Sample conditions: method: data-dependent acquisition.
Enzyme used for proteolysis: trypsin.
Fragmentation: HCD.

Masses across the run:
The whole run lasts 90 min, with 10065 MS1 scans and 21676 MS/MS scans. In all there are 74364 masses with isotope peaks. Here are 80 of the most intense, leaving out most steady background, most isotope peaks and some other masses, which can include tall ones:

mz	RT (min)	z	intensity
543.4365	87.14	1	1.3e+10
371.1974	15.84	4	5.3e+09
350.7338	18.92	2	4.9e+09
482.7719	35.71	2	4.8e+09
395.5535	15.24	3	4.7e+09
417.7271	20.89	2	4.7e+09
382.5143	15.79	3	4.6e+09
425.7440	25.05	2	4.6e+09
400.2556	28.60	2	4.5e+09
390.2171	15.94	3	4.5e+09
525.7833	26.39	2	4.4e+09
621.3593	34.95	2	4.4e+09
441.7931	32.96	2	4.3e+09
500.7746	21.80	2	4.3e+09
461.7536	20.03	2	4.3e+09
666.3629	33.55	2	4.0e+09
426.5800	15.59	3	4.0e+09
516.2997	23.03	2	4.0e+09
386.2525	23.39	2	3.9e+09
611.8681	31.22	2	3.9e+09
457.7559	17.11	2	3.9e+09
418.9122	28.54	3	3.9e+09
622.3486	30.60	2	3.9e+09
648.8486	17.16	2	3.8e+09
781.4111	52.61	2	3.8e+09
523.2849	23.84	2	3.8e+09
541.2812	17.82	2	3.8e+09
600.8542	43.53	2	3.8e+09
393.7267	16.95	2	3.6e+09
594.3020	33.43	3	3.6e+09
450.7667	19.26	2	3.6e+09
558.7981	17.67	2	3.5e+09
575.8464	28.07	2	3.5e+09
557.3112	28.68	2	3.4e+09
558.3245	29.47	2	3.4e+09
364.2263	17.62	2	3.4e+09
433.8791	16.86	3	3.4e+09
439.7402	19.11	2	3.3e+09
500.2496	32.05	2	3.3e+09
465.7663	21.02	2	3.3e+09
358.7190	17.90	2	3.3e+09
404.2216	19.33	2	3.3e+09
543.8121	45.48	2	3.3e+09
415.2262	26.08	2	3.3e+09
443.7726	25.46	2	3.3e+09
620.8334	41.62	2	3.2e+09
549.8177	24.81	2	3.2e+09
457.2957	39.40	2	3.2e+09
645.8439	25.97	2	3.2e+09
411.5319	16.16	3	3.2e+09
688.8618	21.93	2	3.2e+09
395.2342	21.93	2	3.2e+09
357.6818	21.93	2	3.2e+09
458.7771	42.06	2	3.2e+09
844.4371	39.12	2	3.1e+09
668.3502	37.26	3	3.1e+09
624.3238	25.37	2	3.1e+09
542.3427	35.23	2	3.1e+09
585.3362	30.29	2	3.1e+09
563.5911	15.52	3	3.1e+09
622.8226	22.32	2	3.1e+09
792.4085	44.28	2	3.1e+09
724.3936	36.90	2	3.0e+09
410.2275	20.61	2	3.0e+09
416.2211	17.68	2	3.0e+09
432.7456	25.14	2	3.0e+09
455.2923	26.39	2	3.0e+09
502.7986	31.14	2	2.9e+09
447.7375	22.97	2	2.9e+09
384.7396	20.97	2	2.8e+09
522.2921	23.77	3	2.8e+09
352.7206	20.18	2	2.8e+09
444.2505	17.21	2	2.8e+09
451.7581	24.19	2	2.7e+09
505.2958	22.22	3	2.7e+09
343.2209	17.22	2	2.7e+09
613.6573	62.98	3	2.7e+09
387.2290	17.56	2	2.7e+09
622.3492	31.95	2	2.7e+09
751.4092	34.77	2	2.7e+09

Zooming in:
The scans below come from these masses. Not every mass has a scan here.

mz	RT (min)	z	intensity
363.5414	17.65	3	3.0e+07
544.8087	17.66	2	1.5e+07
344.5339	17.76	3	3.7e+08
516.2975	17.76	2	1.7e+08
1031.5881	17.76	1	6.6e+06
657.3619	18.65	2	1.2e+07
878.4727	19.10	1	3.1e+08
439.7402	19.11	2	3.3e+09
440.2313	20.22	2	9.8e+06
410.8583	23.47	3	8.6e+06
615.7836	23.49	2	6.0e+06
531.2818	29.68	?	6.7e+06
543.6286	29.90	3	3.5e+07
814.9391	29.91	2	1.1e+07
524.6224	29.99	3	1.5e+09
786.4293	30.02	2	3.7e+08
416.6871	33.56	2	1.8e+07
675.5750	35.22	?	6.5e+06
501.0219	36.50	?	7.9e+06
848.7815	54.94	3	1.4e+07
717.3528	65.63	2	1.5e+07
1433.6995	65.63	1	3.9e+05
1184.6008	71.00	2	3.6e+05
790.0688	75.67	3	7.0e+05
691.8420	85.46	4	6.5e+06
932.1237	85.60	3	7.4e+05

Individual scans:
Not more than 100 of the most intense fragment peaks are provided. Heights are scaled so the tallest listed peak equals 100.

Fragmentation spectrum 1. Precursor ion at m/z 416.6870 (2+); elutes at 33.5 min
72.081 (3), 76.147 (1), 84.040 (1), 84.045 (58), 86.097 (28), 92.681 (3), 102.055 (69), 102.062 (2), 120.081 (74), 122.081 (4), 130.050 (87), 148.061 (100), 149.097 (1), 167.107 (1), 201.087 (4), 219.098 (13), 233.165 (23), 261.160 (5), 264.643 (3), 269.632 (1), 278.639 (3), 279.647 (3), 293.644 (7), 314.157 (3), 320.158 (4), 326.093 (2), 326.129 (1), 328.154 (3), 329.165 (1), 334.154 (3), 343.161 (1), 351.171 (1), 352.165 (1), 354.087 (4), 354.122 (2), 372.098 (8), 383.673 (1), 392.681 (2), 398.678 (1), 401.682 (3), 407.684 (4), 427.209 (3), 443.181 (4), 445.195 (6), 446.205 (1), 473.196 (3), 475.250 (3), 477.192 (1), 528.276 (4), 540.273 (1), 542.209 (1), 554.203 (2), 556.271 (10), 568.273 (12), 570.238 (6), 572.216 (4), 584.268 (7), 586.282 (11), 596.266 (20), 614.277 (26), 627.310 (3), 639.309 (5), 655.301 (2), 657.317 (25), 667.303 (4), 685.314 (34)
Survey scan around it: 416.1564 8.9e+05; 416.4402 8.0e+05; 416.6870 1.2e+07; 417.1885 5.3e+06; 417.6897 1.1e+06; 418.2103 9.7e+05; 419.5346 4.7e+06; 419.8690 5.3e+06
Identified fragments: y1 at 148.061, y2 at 219.098, y3 at 372.098, y5 at 572.216, b2 at 261.160, b5 at 614.277, b6 at 685.314, y1-H2O at 130.050, y2-H2O at 201.087, y3-H2O at 354.087, y5-H2O at 554.203, b5-H2O at 596.266, b6-H2O at 667.303, a2 at 233.165, a5 at 586.282, a6 at 657.317, prec-H2O^2+ at 407.684, internal SIE[Cation:Al] at 354.122, Imm-E-H2O at 84.045, Imm-L/I at 86.097, Imm-E at 102.055, Imm-F at 120.081
First choice: FISIEAE + an aluminium ion in place of three protons (+23.958 Da) (site open) (high, 90%)

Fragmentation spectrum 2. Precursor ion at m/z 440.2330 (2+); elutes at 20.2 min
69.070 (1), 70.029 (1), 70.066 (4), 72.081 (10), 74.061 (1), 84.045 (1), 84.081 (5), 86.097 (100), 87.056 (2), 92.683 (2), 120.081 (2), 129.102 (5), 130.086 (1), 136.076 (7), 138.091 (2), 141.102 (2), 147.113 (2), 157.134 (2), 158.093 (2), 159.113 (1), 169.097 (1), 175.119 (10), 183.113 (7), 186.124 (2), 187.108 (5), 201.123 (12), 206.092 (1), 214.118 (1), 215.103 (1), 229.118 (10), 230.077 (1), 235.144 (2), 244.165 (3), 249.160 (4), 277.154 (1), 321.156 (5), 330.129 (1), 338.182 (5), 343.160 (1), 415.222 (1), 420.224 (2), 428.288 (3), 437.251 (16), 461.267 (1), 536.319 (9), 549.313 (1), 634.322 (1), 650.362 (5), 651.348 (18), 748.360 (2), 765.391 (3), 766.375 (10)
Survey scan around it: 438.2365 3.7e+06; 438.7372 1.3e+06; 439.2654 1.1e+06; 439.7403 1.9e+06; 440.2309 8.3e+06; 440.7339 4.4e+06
Identified fragments: y1 at 175.119, y2 at 338.182, y3 at 437.251, y4 at 536.319, y5 at 651.348, y6 at 766.375, b2 at 229.118, y1-NH3 at 158.093, y2-NH3 at 321.156, y3-NH3 at 420.224, y5-NH3 at 634.322, y6-H2O at 748.360, a2 at 201.123, internal N[Deamidated]V-CO at 187.108, internal N[Deamidated]V at 215.103, internal DN[Deamidated]V at 330.129, Imm-V at 72.081, Imm-L/I at 86.097, Imm-Y at 136.076
First choice: LDN[Deamidated]VVYR (very high, 99%)

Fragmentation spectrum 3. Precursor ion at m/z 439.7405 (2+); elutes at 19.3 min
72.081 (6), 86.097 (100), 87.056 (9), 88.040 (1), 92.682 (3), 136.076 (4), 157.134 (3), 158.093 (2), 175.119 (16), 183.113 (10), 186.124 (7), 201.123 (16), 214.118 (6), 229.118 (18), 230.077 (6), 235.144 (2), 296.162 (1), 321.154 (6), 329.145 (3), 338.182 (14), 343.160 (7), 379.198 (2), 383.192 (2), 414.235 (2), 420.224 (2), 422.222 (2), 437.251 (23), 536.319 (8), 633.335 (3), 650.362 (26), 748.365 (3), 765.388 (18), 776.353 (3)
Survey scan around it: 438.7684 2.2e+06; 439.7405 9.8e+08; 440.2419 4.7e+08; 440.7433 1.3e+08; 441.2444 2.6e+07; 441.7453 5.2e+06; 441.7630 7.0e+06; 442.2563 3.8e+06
Compared with scan 2, this peptide measures about 0.99 Da lighter. The peaks in common include scan 2's b2, y1, y2, y3 and y4. Shifted by that mass: scan 2's y5 to 650.362, y6 to 765.388.
Identified fragments: y1 at 175.119, y2 at 338.182, y3 at 437.251, y4 at 536.319, y5 at 650.362, y6 at 765.388, b2 at 229.118, b3 at 343.160, y1-NH3 at 158.093, y2-NH3 at 321.154, y3-NH3 at 420.224, y5-NH3 at 633.335, y6-NH3 at 748.365, a2 at 201.123, internal NV-CO at 186.124, internal NV at 214.118, internal DN at 230.077, internal DNV at 329.145, Imm-V at 72.081, Imm-L/I at 86.097, Imm-N at 87.056, Imm-D at 88.040, Imm-Y at 136.076
First choice: LDNVVYR (very high, 99%)

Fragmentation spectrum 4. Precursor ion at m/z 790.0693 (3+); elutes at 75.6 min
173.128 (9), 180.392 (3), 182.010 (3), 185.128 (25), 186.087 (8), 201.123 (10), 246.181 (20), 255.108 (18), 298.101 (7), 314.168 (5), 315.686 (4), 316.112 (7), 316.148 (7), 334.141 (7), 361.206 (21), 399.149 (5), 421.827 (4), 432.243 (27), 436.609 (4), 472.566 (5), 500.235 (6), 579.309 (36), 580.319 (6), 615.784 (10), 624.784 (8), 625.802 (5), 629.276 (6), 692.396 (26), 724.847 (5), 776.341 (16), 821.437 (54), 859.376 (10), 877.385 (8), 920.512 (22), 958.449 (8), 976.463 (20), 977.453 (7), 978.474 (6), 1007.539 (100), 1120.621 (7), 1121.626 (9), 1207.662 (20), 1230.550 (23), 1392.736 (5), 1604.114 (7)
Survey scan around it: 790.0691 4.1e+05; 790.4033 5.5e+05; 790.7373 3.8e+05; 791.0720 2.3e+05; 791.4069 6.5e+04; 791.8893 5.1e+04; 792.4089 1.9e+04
Identified fragments: y2 at 246.181, y3 at 361.206, y4 at 432.243, y5 at 579.309, y6 at 692.396, y7 at 821.437, y8 at 920.512, y9 at 1007.539, y10 at 1120.621, y11 at 1207.662, y13 at 1392.736, b2 at 185.128, b3 at 314.168, b5 at 500.235, b6 at 629.276, b7 at 776.341, b8 at 877.385, b9 at 976.463, b8-H2O at 859.376, b9-H2O at 958.449, b12-H2O at 1230.550, internal TV-CO at 173.128, internal GQ at 186.087, internal TV at 201.123, internal EGE-H2O at 298.101, internal EGE at 316.112, internal SVE at 316.148, internal FAD at 334.141, y10 iso1 at 1121.626
First choice: LAEGEEFTVGQSISVELFADVK (very high, 99%)

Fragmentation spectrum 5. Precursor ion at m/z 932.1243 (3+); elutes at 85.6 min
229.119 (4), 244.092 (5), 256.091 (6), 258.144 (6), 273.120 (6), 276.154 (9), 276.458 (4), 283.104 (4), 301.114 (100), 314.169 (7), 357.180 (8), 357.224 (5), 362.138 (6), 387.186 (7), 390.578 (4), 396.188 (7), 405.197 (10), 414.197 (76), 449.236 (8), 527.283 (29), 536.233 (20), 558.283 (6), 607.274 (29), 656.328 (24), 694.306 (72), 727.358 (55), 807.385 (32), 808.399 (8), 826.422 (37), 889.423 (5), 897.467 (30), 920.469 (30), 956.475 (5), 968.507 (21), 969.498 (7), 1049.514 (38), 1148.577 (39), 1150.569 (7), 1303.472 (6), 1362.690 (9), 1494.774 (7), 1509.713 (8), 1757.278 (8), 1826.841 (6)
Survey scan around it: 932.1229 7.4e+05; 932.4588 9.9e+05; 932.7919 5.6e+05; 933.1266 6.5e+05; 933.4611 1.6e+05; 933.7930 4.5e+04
Identified fragments: y2 at 276.154, y3 at 405.197, y4 at 536.233, y5 at 607.274, y6 at 694.306, y7 at 807.385, y8 at 920.469, y9 at 1049.514, y10 at 1148.577, y12 at 1362.690, y13 at 1509.713, y16 at 1826.841, b2 at 301.114, b3 at 414.197, b4 at 527.283, b5 at 656.328, b6 at 727.358, b7 at 826.422, b8 at 897.467, b9 at 968.507, y2-H2O at 258.144, y3-H2O at 387.186, b2-H2O at 283.104, b3-H2O at 396.188, a2 at 273.120, internal VE at 229.119, internal IEA at 314.169, internal VM[Oxidation]D at 362.138
First choice: [Carbamidomethyl]-DQIIEAVAAMSVM[Oxidation]DVVELISAMEEK (low, 60%) or [Carbamidomethyl]-DQIIEAVAAM[Oxidation]SVMDVVELISAMEEK (very low, 5%) or anything else (very low, 35%)
These differ only in where the modification sits.

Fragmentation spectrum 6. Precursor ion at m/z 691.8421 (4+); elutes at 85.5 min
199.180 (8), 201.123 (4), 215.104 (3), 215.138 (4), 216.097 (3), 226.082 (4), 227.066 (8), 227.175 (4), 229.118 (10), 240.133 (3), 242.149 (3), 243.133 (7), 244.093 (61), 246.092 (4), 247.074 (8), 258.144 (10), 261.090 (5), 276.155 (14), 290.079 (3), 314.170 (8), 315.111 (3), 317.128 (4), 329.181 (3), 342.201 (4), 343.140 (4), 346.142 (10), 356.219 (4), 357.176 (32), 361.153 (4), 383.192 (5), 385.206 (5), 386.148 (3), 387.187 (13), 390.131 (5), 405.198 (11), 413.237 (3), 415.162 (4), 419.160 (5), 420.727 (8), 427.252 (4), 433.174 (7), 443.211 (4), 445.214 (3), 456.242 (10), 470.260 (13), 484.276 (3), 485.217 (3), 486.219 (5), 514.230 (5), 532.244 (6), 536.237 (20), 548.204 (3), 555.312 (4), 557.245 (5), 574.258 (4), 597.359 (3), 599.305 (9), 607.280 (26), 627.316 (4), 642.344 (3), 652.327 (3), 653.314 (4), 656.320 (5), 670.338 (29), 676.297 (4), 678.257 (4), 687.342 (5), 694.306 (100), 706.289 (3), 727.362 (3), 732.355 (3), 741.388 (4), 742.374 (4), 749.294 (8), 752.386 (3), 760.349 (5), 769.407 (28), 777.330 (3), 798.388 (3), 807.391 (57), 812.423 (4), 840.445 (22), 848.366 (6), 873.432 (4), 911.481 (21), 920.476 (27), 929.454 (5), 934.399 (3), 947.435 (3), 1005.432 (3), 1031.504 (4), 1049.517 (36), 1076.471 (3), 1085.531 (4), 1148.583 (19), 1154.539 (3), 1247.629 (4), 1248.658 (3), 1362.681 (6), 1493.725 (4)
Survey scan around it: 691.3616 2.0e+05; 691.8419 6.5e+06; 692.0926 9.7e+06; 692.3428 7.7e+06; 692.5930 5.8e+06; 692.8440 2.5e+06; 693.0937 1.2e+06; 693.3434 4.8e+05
Identified fragments: -
First choice: not identified

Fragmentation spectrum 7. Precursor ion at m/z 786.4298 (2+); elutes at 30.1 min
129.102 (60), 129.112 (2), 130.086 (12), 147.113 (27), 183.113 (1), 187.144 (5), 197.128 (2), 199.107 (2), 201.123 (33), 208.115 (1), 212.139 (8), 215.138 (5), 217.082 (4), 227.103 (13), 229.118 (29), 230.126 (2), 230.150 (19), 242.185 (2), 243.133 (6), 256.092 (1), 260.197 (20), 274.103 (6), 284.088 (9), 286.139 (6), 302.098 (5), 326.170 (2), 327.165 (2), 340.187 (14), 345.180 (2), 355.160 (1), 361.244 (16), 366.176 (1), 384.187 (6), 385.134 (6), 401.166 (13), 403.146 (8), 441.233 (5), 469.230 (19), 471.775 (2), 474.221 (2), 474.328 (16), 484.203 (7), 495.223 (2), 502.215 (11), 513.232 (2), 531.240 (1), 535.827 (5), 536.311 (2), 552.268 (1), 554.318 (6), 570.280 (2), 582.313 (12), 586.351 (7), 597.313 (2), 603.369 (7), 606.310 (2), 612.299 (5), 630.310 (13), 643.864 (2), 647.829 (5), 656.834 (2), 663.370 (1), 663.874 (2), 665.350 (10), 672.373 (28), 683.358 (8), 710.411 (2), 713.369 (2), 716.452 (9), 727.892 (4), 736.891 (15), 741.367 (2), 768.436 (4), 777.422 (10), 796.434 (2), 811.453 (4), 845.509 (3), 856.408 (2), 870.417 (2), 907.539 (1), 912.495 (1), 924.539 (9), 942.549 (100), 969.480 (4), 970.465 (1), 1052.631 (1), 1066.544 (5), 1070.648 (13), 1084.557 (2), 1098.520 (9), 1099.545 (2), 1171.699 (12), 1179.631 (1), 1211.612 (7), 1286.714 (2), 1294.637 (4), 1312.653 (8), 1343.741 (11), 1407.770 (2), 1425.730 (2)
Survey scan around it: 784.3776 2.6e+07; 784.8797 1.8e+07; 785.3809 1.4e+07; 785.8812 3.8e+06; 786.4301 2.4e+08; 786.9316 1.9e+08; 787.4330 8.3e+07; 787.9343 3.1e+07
Identified fragments: y1 at 147.113, y2 at 260.197, y3 at 361.244, y4 at 474.328, y5 at 603.369, y6 at 716.452, y7 at 845.509, y8 at 942.549, y8^2+ at 471.775, y9 at 1070.648, y9^2+ at 535.827, y10 at 1171.699, y10^2+ at 586.351, y11 at 1286.714, y11^2+ at 643.864, y12 at 1343.741, y12^2+ at 672.373, y13^2+ at 736.891, b2 at 229.118, b3 at 286.139, b4 at 401.166, b5 at 502.215, b6 at 630.310, b8 at 856.408, b9 at 969.480, b10 at 1098.520, b11 at 1211.612, b11^2+ at 606.310, b12 at 1312.653, b12^2+ at 656.834, b13 at 1425.730, b13^2+ at 713.369, y1-H2O at 129.102, y1-NH3 at 130.086, y2-H2O at 242.185, y8-H2O at 924.539, y9-H2O at 1052.631, y12-H2O^2+ at 663.370, y13-H2O^2+ at 727.892, b5-H2O at 484.203, b6-H2O at 612.299, b11-H2O^2+ at 597.313, b12-H2O at 1294.637, b12-H2O^2+ at 647.829, a2 at 201.123, a5 at 474.221, prec-H2O^2+ at 777.422, internal LT-CO at 187.144, internal LT-H2O at 197.128, internal PE-CO at 199.107, internal TK-H2O at 212.139, internal LT at 215.138, internal DT at 217.082, internal PE at 227.103, internal TK at 230.150, internal EL at 243.133, internal GDT-H2O at 256.092, internal GDT at 274.103, internal EGD-H2O at 284.088, internal EGD at 302.098, internal PEL at 340.187, internal EGDT at 403.146, internal PELE at 469.230, internal PELEL at 582.313, internal PELELT at 683.358, y12-H2O^2+ iso1 at 663.874
First choice: VEGDTKPELELTLK (very high, 99%)

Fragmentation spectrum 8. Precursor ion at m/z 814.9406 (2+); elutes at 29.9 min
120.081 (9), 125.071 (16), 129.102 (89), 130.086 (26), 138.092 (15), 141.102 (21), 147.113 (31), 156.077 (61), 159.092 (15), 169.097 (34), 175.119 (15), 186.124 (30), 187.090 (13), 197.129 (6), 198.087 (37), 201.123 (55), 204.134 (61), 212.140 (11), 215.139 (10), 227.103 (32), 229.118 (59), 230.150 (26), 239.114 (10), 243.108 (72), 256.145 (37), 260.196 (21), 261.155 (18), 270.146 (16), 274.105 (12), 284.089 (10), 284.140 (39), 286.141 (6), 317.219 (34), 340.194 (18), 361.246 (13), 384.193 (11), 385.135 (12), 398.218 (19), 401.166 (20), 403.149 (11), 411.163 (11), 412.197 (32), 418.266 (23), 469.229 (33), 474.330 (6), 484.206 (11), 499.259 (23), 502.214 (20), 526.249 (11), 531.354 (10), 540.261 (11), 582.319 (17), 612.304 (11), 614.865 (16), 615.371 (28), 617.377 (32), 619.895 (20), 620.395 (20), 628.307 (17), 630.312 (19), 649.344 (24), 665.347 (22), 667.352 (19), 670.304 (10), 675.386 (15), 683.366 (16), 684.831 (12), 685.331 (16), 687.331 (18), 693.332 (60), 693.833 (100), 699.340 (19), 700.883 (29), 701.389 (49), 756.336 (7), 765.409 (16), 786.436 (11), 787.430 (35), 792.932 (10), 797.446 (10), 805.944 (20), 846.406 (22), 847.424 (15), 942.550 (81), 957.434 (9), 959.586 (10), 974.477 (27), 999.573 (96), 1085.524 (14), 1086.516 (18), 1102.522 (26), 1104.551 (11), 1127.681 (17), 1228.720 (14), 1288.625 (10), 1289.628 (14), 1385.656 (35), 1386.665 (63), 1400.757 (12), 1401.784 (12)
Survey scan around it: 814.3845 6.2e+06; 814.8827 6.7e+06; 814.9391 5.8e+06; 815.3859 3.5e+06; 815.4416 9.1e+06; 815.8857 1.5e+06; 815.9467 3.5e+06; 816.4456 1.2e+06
Identified fragments: y1 at 147.113, y2 at 260.196, y3 at 361.246, y4 at 474.330, y8 at 999.573, y9 at 1127.681, y10 at 1228.720, y10^2+ at 614.865, y12 at 1400.757, y12^2+ at 700.883, y13^2+ at 765.409, b2 at 229.118, b3 at 286.141, b4 at 401.166, b5 at 502.214, b6 at 630.312, y1-H2O at 129.102, y1-NH3 at 130.086, b5-H2O at 484.206, b6-H2O at 612.304, a2 at 201.123, prec-H2O^2+ at 805.944, internal GDT at 274.105, internal EGDT at 403.149, internal PELE[Carbamidomethyl] at 526.249, y12^2+ iso1 at 701.389
First choice: VEGDTKPELE[Carbamidomethyl]LTLK (very low, 30%) or VEGDTKPE[Carbamidomethyl]LELTLK (very low, 20%) or VEGDTK[Carbamidomethyl]PELELTLK (very low, 20%) or anything else (very low, 30%)
These differ only in where the modification sits.

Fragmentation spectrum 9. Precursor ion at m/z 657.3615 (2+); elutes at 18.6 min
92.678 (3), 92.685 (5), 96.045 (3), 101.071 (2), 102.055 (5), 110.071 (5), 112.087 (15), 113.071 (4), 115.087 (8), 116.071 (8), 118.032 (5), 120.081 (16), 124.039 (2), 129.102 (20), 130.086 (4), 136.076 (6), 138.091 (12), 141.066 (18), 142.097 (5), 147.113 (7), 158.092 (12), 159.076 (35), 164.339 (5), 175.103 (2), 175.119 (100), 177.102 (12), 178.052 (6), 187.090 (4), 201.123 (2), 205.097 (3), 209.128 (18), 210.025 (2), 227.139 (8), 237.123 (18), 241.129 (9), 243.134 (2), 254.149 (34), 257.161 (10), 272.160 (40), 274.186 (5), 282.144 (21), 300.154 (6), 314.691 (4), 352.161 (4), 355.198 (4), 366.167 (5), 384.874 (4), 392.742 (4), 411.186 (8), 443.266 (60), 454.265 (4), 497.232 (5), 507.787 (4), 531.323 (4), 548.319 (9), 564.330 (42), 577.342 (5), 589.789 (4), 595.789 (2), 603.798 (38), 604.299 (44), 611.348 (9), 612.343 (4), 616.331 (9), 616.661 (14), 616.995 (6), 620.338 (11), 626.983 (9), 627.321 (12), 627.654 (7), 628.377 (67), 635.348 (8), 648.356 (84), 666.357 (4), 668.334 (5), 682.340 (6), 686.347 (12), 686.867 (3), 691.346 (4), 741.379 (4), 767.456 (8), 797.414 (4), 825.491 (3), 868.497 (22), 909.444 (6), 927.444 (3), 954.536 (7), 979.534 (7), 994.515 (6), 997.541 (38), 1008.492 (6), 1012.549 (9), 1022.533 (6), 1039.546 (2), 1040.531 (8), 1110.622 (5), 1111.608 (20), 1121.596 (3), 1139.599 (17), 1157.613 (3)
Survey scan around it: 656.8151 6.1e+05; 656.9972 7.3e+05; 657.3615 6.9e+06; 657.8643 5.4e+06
Identified fragments: y1 at 175.119, y2 at 274.186, y5 at 531.323, y6 at 628.377, y6^2+ at 314.691, y7^2+ at 392.742, y8^2+ at 443.266, y9^2+ at 507.787, y10^2+ at 564.330, b2 at 300.154, b5 at 686.347, b8 at 927.444, b9 at 1040.531, b10 at 1139.599, y1-NH3 at 158.092, y2-NH3 at 257.161, y6-NH3 at 611.348, y7-NH3 at 767.456, y8-NH3 at 868.497, y9-NH3 at 997.541, y10-NH3 at 1110.622, b2-H2O at 282.144, b3-H2O at 411.186, b5-H2O at 668.334, b8-H2O at 909.444, b9-H2O at 1022.533, b10-H2O at 1121.596, a1 at 159.076, a2 at 272.160, a10 at 1111.608, prec-H2O^2+ at 648.356, internal SI at 201.123, internal IE at 243.134, internal PGSI at 355.198, internal PGSIV at 454.265, Imm-E at 102.055, Imm-R-NH3 at 112.087
First choice: E[Carbamidomethyl]IETRPGSIVR (low, 60%) or [Carbamidomethyl]-EIETRPGSIVR (very low, 30%)
These differ only in where the modification sits.

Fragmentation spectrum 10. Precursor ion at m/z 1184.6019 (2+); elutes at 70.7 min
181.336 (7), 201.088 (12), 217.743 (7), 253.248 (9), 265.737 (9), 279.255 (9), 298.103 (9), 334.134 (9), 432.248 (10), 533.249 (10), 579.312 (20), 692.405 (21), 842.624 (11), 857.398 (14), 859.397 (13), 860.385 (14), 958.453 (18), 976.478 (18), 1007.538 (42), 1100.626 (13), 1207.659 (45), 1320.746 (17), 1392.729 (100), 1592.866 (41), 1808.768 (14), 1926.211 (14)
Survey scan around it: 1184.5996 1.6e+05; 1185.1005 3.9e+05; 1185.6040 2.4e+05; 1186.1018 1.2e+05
The same neutral mass as scan 4, at another charge, but 5 min earlier. Shared peaks include scan 4's b9, y4, y5, y6, y9, y11 and y13.
Identified fragments: y4 at 432.248, y5 at 579.312, y6 at 692.405, y9 at 1007.538, y11 at 1207.659, y13 at 1392.729, y15 at 1592.866, b9 at 976.478, b8-H2O at 859.397, b9-H2O at 958.453, internal AE at 201.088
First choice: LAEGEEFTVGQSISVELFADVK (high, 90%)

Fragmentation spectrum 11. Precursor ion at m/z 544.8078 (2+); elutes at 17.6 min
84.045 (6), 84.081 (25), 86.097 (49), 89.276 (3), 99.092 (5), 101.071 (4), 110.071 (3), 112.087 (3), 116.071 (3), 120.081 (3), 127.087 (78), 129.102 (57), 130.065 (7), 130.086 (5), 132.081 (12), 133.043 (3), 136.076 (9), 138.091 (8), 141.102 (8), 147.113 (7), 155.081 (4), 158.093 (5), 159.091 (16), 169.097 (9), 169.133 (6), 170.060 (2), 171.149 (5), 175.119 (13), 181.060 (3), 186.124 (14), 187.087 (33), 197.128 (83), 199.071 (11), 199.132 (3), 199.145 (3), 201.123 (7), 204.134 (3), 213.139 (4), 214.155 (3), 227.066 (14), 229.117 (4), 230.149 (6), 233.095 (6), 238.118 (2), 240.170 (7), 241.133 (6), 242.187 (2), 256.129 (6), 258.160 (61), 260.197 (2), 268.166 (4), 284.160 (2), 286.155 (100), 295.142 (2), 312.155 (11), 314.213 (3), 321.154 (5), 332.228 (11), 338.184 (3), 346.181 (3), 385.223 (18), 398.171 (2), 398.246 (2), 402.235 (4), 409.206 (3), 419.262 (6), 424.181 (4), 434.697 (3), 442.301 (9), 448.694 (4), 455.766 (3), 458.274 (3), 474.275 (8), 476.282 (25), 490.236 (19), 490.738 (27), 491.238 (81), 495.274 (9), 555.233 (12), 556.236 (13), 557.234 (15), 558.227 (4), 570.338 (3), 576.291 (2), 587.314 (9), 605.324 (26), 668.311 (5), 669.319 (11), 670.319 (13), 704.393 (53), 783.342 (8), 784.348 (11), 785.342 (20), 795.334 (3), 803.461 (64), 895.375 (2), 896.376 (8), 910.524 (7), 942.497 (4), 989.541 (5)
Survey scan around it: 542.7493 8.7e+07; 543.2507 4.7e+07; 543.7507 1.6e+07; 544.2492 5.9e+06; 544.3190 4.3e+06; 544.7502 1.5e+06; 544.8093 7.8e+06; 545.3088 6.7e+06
Identified fragments: y1 at 147.113, y2 at 332.228, y3 at 419.262, y4 at 476.282, y5 at 605.324, y6 at 704.393, y7 at 803.461, y7^2+ at 402.235, y8 at 989.541, y8^2+ at 495.274, b2 at 286.155, b3 at 385.223, b8 at 942.497, y1-H2O at 129.102, y1-NH3 at 130.086, y4-H2O at 458.274, y5-H2O at 587.314, a2 at 258.160, Imm-E-H2O at 84.045, Imm-K-NH3 at 84.081, Imm-W at 159.091
First choice: VWVVEGSK[Carbamidomethyl]K (high, 90%)

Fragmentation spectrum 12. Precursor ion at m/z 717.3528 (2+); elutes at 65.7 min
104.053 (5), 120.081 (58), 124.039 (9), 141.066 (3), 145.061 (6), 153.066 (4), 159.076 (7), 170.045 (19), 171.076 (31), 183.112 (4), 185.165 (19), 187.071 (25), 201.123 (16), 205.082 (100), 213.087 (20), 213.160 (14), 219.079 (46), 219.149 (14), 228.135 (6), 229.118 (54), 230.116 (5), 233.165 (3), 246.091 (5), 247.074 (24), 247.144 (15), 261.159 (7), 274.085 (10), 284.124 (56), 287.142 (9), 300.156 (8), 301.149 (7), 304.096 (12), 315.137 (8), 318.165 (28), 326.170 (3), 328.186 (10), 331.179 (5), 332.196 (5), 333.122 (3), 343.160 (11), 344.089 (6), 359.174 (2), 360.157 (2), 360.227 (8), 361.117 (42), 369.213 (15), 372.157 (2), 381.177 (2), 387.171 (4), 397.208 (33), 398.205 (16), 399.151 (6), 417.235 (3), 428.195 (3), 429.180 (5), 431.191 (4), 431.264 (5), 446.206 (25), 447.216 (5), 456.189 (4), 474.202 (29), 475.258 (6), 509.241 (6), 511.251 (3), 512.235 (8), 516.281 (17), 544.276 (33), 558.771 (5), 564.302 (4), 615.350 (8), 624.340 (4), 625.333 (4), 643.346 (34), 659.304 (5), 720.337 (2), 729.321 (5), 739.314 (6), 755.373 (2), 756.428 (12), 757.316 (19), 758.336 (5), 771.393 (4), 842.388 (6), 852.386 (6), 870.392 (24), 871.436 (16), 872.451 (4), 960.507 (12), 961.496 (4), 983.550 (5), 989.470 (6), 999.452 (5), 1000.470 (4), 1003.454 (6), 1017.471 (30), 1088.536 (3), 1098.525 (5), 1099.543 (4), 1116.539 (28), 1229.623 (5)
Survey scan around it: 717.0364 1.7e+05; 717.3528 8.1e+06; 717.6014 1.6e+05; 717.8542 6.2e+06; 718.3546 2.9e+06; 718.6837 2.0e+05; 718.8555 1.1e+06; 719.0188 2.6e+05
Identified fragments: y2 at 205.082, y3 at 318.165, y4 at 417.235, y5 at 564.302, y9 at 960.507, b2 at 247.074, b3 at 304.096, b4 at 361.117, b5 at 474.202, b8 at 757.316, b10 at 1017.471, b11 at 1116.539, b12 at 1229.623, y2-H2O at 187.071, y3-H2O at 300.156, b5-H2O at 456.189, b8-H2O at 739.314, b9-H2O at 852.386, b10-H2O at 999.452, b11-H2O at 1098.525, a2 at 219.079, a4 at 333.122, a5 at 446.206, a8 at 729.321, a10 at 989.470, a11 at 1088.536, internal VI-CO at 185.165, internal ID-CO at 201.123, internal PD at 213.087, internal VI at 213.160, internal FV-CO at 219.149, internal GGL at 228.135, internal ID at 229.118, internal LF-CO at 233.165, internal MGG at 246.091, internal FV at 247.144, internal LF at 261.159, internal PDA at 284.124, internal LPD at 326.170, internal VID at 328.186, internal ALF at 332.196, internal MGGL at 359.174, internal LFV at 360.227, internal LPDA at 397.208, internal ALFV at 431.264, internal FVID at 475.258, internal PDALF at 544.276, internal PDALFV at 643.346, Imm-M at 104.053, Imm-F at 120.081
First choice: DMGGLPDALFVIDA (very high, 99%)

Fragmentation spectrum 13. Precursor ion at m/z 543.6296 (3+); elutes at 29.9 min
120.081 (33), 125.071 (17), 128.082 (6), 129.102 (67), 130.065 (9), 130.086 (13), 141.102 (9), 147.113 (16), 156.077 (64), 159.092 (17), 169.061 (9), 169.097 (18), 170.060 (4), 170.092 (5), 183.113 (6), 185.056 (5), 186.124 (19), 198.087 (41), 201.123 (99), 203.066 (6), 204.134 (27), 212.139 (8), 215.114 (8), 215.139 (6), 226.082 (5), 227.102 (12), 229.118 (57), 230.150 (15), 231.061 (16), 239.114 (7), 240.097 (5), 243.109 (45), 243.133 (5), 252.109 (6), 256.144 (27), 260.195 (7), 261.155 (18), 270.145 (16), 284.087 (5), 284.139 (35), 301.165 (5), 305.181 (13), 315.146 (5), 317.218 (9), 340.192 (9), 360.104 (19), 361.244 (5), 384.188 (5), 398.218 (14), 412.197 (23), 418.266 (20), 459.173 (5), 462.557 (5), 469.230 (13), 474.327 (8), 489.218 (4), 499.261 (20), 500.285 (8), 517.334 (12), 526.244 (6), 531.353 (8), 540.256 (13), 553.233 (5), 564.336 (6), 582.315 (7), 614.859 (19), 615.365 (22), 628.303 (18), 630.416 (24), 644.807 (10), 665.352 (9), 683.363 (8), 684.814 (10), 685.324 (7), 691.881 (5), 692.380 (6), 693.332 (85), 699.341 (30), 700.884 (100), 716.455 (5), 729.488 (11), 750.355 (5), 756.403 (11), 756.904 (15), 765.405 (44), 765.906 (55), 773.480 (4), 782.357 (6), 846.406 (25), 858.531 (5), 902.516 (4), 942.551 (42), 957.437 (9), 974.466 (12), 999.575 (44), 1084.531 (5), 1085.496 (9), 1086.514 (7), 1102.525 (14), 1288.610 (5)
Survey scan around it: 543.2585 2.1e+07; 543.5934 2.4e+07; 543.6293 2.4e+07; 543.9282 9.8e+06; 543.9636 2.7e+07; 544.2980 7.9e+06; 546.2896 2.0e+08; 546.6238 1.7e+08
Against scan 7, this peptide measures about 57.02 Da heavier. Recurring here: that scan's b2, y1, y2, y3, y4 and y6. Shifted by that mass, divided by the ion's charge: that scan's y7 to 902.516, y8 to 999.575, y8^2+ to 500.285, y9^2+ to 564.336, y10^2+ to 614.859.
Identified fragments: y1 at 147.113, y2 at 260.195, y3 at 361.244, y4 at 474.327, y6 at 716.455, y7 at 902.516, y8 at 999.575, y8^2+ at 500.285, y9^2+ at 564.336, y10^2+ at 614.859, y12^2+ at 700.884, y13^2+ at 765.405, b2 at 229.118, y1-H2O at 129.102, y1-NH3 at 130.086, y12-H2O^2+ at 691.881, y13-H2O^2+ at 756.403, a2 at 201.123, y10^2+ iso1 at 615.365, y12-H2O^2+ iso1 at 692.380, y13-H2O^2+ iso1 at 756.904, y13^2+ iso1 at 765.906
First choice: VEGDTKPE[Carbamidomethyl]LELTLK (low, 50%) or VEGDTKPELE[Carbamidomethyl]LTLK (very low, 15%) or anything else (very low, 35%)
These differ only in where the modification sits.

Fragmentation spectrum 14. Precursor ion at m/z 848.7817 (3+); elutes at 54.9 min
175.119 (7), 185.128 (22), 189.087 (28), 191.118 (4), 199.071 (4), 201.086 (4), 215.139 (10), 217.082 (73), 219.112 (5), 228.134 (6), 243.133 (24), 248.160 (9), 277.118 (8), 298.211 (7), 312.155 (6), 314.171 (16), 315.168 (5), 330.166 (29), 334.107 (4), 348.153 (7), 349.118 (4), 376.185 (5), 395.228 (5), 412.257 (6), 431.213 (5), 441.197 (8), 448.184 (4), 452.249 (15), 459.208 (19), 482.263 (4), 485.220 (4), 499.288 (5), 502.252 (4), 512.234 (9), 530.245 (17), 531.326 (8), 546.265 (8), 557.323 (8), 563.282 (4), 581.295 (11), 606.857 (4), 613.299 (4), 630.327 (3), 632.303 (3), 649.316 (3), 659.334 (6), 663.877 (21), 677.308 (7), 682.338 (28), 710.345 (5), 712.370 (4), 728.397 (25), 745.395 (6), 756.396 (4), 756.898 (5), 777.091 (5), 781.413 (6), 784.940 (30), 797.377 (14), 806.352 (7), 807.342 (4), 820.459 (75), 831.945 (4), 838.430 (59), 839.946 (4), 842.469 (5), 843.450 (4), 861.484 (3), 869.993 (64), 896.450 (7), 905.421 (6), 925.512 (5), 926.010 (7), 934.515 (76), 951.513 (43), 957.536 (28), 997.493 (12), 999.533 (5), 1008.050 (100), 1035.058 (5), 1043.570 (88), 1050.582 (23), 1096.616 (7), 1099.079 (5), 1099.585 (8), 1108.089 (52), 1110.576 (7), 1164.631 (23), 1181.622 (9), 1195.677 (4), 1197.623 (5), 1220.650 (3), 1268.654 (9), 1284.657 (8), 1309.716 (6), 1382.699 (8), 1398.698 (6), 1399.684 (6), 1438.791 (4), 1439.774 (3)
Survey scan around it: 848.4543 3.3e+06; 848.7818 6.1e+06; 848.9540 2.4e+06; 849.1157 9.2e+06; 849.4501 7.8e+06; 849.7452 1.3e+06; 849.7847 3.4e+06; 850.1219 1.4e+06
Identified fragments: y1 at 175.119, y4 at 531.326, y8 at 957.536, y9^2+ at 557.323, y10^2+ at 606.857, y11^2+ at 663.877, y12^2+ at 728.397, y13^2+ at 784.940, y14^2+ at 820.459, y15^2+ at 869.993, y16^2+ at 934.515, y17^2+ at 1008.050, y18^2+ at 1043.570, y19^2+ at 1108.089, y20^2+ at 1164.631, b2 at 217.082, b3 at 330.166, b4 at 459.208, b5 at 530.245, b6 at 677.308, b7 at 806.352, b8 at 905.421, y7-H2O at 842.469, y7-NH3 at 843.450, y9-NH3 at 1096.616, y10-NH3 at 1195.677, y11-NH3 at 1309.716, y15-NH3^2+ at 861.484, y16-H2O^2+ at 925.512, y16-NH3^2+ at 926.010, y17-NH3^2+ at 999.533, y18-NH3^2+ at 1035.058, y19-H2O^2+ at 1099.079, y19-NH3^2+ at 1099.585, y21-NH3^2+ at 1220.650, b2-H2O at 199.071, b3-H2O at 312.155, b4-H2O at 441.197, b5-H2O at 512.234, a2 at 189.087, a4 at 431.213, a5 at 502.252, a6 at 649.316, internal AL at 185.128, internal AF-CO at 191.118, internal EA at 201.086, internal EL-CO at 215.139, internal AF at 219.112, internal EL at 243.133, internal FE at 277.118, internal LEA at 314.171, internal EAF at 348.153, internal FEV at 376.185
First choice: SELEAFEVALENVRPTVEVK[Acetyl]SR (moderate, 75%) or anything else (very low, 25%)

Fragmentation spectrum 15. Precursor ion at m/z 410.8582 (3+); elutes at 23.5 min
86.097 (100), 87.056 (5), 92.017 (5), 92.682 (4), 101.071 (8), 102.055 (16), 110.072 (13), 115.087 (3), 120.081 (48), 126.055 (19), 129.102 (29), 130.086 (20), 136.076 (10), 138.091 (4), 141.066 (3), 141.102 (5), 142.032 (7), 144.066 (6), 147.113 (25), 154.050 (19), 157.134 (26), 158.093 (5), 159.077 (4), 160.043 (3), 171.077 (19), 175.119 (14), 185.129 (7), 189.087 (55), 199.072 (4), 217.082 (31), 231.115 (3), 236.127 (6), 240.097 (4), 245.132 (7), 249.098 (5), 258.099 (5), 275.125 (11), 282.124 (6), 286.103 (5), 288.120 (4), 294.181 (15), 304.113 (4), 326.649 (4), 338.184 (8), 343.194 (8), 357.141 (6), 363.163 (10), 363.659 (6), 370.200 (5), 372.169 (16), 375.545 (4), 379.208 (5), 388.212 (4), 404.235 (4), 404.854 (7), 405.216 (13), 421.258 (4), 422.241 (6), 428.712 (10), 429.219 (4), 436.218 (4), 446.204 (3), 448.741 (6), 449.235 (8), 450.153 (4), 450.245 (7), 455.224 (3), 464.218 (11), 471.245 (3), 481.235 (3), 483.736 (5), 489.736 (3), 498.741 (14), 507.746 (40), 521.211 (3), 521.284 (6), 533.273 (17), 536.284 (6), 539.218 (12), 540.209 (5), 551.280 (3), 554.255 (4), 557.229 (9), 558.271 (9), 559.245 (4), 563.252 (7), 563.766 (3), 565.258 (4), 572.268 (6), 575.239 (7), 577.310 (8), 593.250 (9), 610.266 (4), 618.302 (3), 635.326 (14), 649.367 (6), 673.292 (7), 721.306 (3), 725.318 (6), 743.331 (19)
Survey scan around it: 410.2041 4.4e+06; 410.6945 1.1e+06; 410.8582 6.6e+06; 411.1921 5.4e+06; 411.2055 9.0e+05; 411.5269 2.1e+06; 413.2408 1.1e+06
Identified fragments: y1 at 147.113, y2 at 294.181, y3 at 422.241, y4 at 575.239, y6 at 743.331, y6^2+ at 372.169, y7^2+ at 428.712, y9^2+ at 507.746, y10^2+ at 572.268, b2 at 217.082, b3 at 304.113, y1-H2O at 129.102, y1-NH3 at 130.086, y3-NH3 at 405.216, y4-H2O at 557.229, y6-H2O at 725.318, y6-H2O^2+ at 363.163, y6-NH3^2+ at 363.659, y8-H2O^2+ at 455.224, y9-H2O^2+ at 498.741, b2-H2O at 199.072, b3-H2O at 286.103, b4-H2O at 357.141, a2 at 189.087, prec-H2O^3+ at 404.854, internal SA-H2O at 141.066, internal AI-CO at 157.134, internal SA at 159.077, internal AI at 185.129, internal ESA at 288.120, internal PAE[Cation:Al]Q at 450.153, Imm-L/I at 86.097, Imm-Q at 101.071, Imm-E at 102.055, Imm-F at 120.081
First choice: SESAIPAEQFK and an aluminium ion in place of three protons (+23.958 Da), position not fixed by the fragments (high, 90%)

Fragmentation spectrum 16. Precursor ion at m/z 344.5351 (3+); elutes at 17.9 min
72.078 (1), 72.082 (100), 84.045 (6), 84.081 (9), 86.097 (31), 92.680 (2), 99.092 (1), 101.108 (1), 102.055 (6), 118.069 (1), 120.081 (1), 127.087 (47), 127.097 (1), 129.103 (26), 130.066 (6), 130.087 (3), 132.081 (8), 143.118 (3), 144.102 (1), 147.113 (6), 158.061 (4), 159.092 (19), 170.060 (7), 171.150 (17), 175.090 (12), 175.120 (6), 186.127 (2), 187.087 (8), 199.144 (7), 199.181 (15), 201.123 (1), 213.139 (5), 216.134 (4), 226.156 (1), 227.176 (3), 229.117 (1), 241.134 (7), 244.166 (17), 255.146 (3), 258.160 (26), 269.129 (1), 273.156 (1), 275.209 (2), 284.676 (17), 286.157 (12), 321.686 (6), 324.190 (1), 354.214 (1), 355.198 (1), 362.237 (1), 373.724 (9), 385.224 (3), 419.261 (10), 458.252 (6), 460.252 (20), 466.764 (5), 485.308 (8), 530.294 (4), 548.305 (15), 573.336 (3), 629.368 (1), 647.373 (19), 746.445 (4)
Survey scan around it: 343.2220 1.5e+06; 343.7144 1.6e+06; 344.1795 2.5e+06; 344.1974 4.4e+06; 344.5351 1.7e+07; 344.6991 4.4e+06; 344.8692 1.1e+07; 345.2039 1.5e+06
Relative to scan 11, the neutral mass is about 57.02 Da lighter. Shared peaks include scan 11's b2, b3 and y1. Moved by the same mass: scan 11's y2 to 275.209, y3 to 362.237, y4 to 419.261, y5 to 548.305, y6 to 647.373.
Identified fragments: y1 at 147.113, y2 at 275.209, y3 at 362.237, y4 at 419.261, y5 at 548.305, y6 at 647.373, y6^2+ at 324.190, y7 at 746.445, y7^2+ at 373.724, y8^2+ at 466.764, b2 at 286.157, b3 at 385.224, y1-H2O at 129.103, y1-NH3 at 130.087, y5-H2O at 530.294, y6-H2O at 629.368, y8-NH3^2+ at 458.252, a2 at 258.160, internal VV-CO at 171.150, internal VV at 199.144, internal VE-CO at 201.123, internal SK at 216.134, internal VE at 229.117, internal GSK-H2O at 255.146, internal GSK at 273.156, Imm-V at 72.082, Imm-E-H2O at 84.045, Imm-K-NH3 at 84.081, Imm-K at 101.108, Imm-E at 102.055, Imm-W at 159.092
First choice: VWVVEGSKK (very high, 99%)

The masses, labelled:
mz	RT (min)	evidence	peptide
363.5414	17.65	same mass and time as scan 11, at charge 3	VWVVEGSK[Carbamidomethyl]K
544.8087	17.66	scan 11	VWVVEGSK[Carbamidomethyl]K
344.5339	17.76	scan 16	VWVVEGSKK
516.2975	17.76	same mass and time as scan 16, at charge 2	VWVVEGSKK
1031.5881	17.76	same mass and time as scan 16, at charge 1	VWVVEGSKK
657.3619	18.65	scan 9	E[Carbamidomethyl]IETRPGSIVR (site uncertain)
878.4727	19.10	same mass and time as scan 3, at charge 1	LDNVVYR
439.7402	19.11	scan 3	LDNVVYR
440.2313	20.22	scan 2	LDN[Deamidated]VVYR
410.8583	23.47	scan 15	SESAIPAEQFK plus an aluminium ion in place of three protons (+23.958 Da), site not determined
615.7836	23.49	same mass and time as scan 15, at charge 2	SESAIPAEQFK plus an aluminium ion in place of three protons (+23.958 Da), site not determined
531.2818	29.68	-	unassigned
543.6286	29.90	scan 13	VEGDTKPE[Carbamidomethyl]LELTLK (uncertain)
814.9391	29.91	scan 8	VEGDTKPELE[Carbamidomethyl]LTLK (only a guess)
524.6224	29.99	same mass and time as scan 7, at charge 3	VEGDTKPELELTLK
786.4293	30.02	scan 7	VEGDTKPELELTLK
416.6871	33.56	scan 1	FISIEAE, carrying an aluminium ion in place of three protons (+23.958 Da) at an undetermined site
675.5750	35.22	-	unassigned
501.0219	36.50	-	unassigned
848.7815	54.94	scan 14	SELEAFEVALENVRPTVEVK[Acetyl]SR (uncertain)
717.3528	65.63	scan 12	DMGGLPDALFVIDA
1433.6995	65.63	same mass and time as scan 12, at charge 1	DMGGLPDALFVIDA
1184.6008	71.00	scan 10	LAEGEEFTVGQSISVELFADVK
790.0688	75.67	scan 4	LAEGEEFTVGQSISVELFADVK
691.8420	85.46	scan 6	unassigned
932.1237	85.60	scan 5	[Carbamidomethyl]-DQIIEAVAAMSVM[Oxidation]DVVELISAMEEK (uncertain)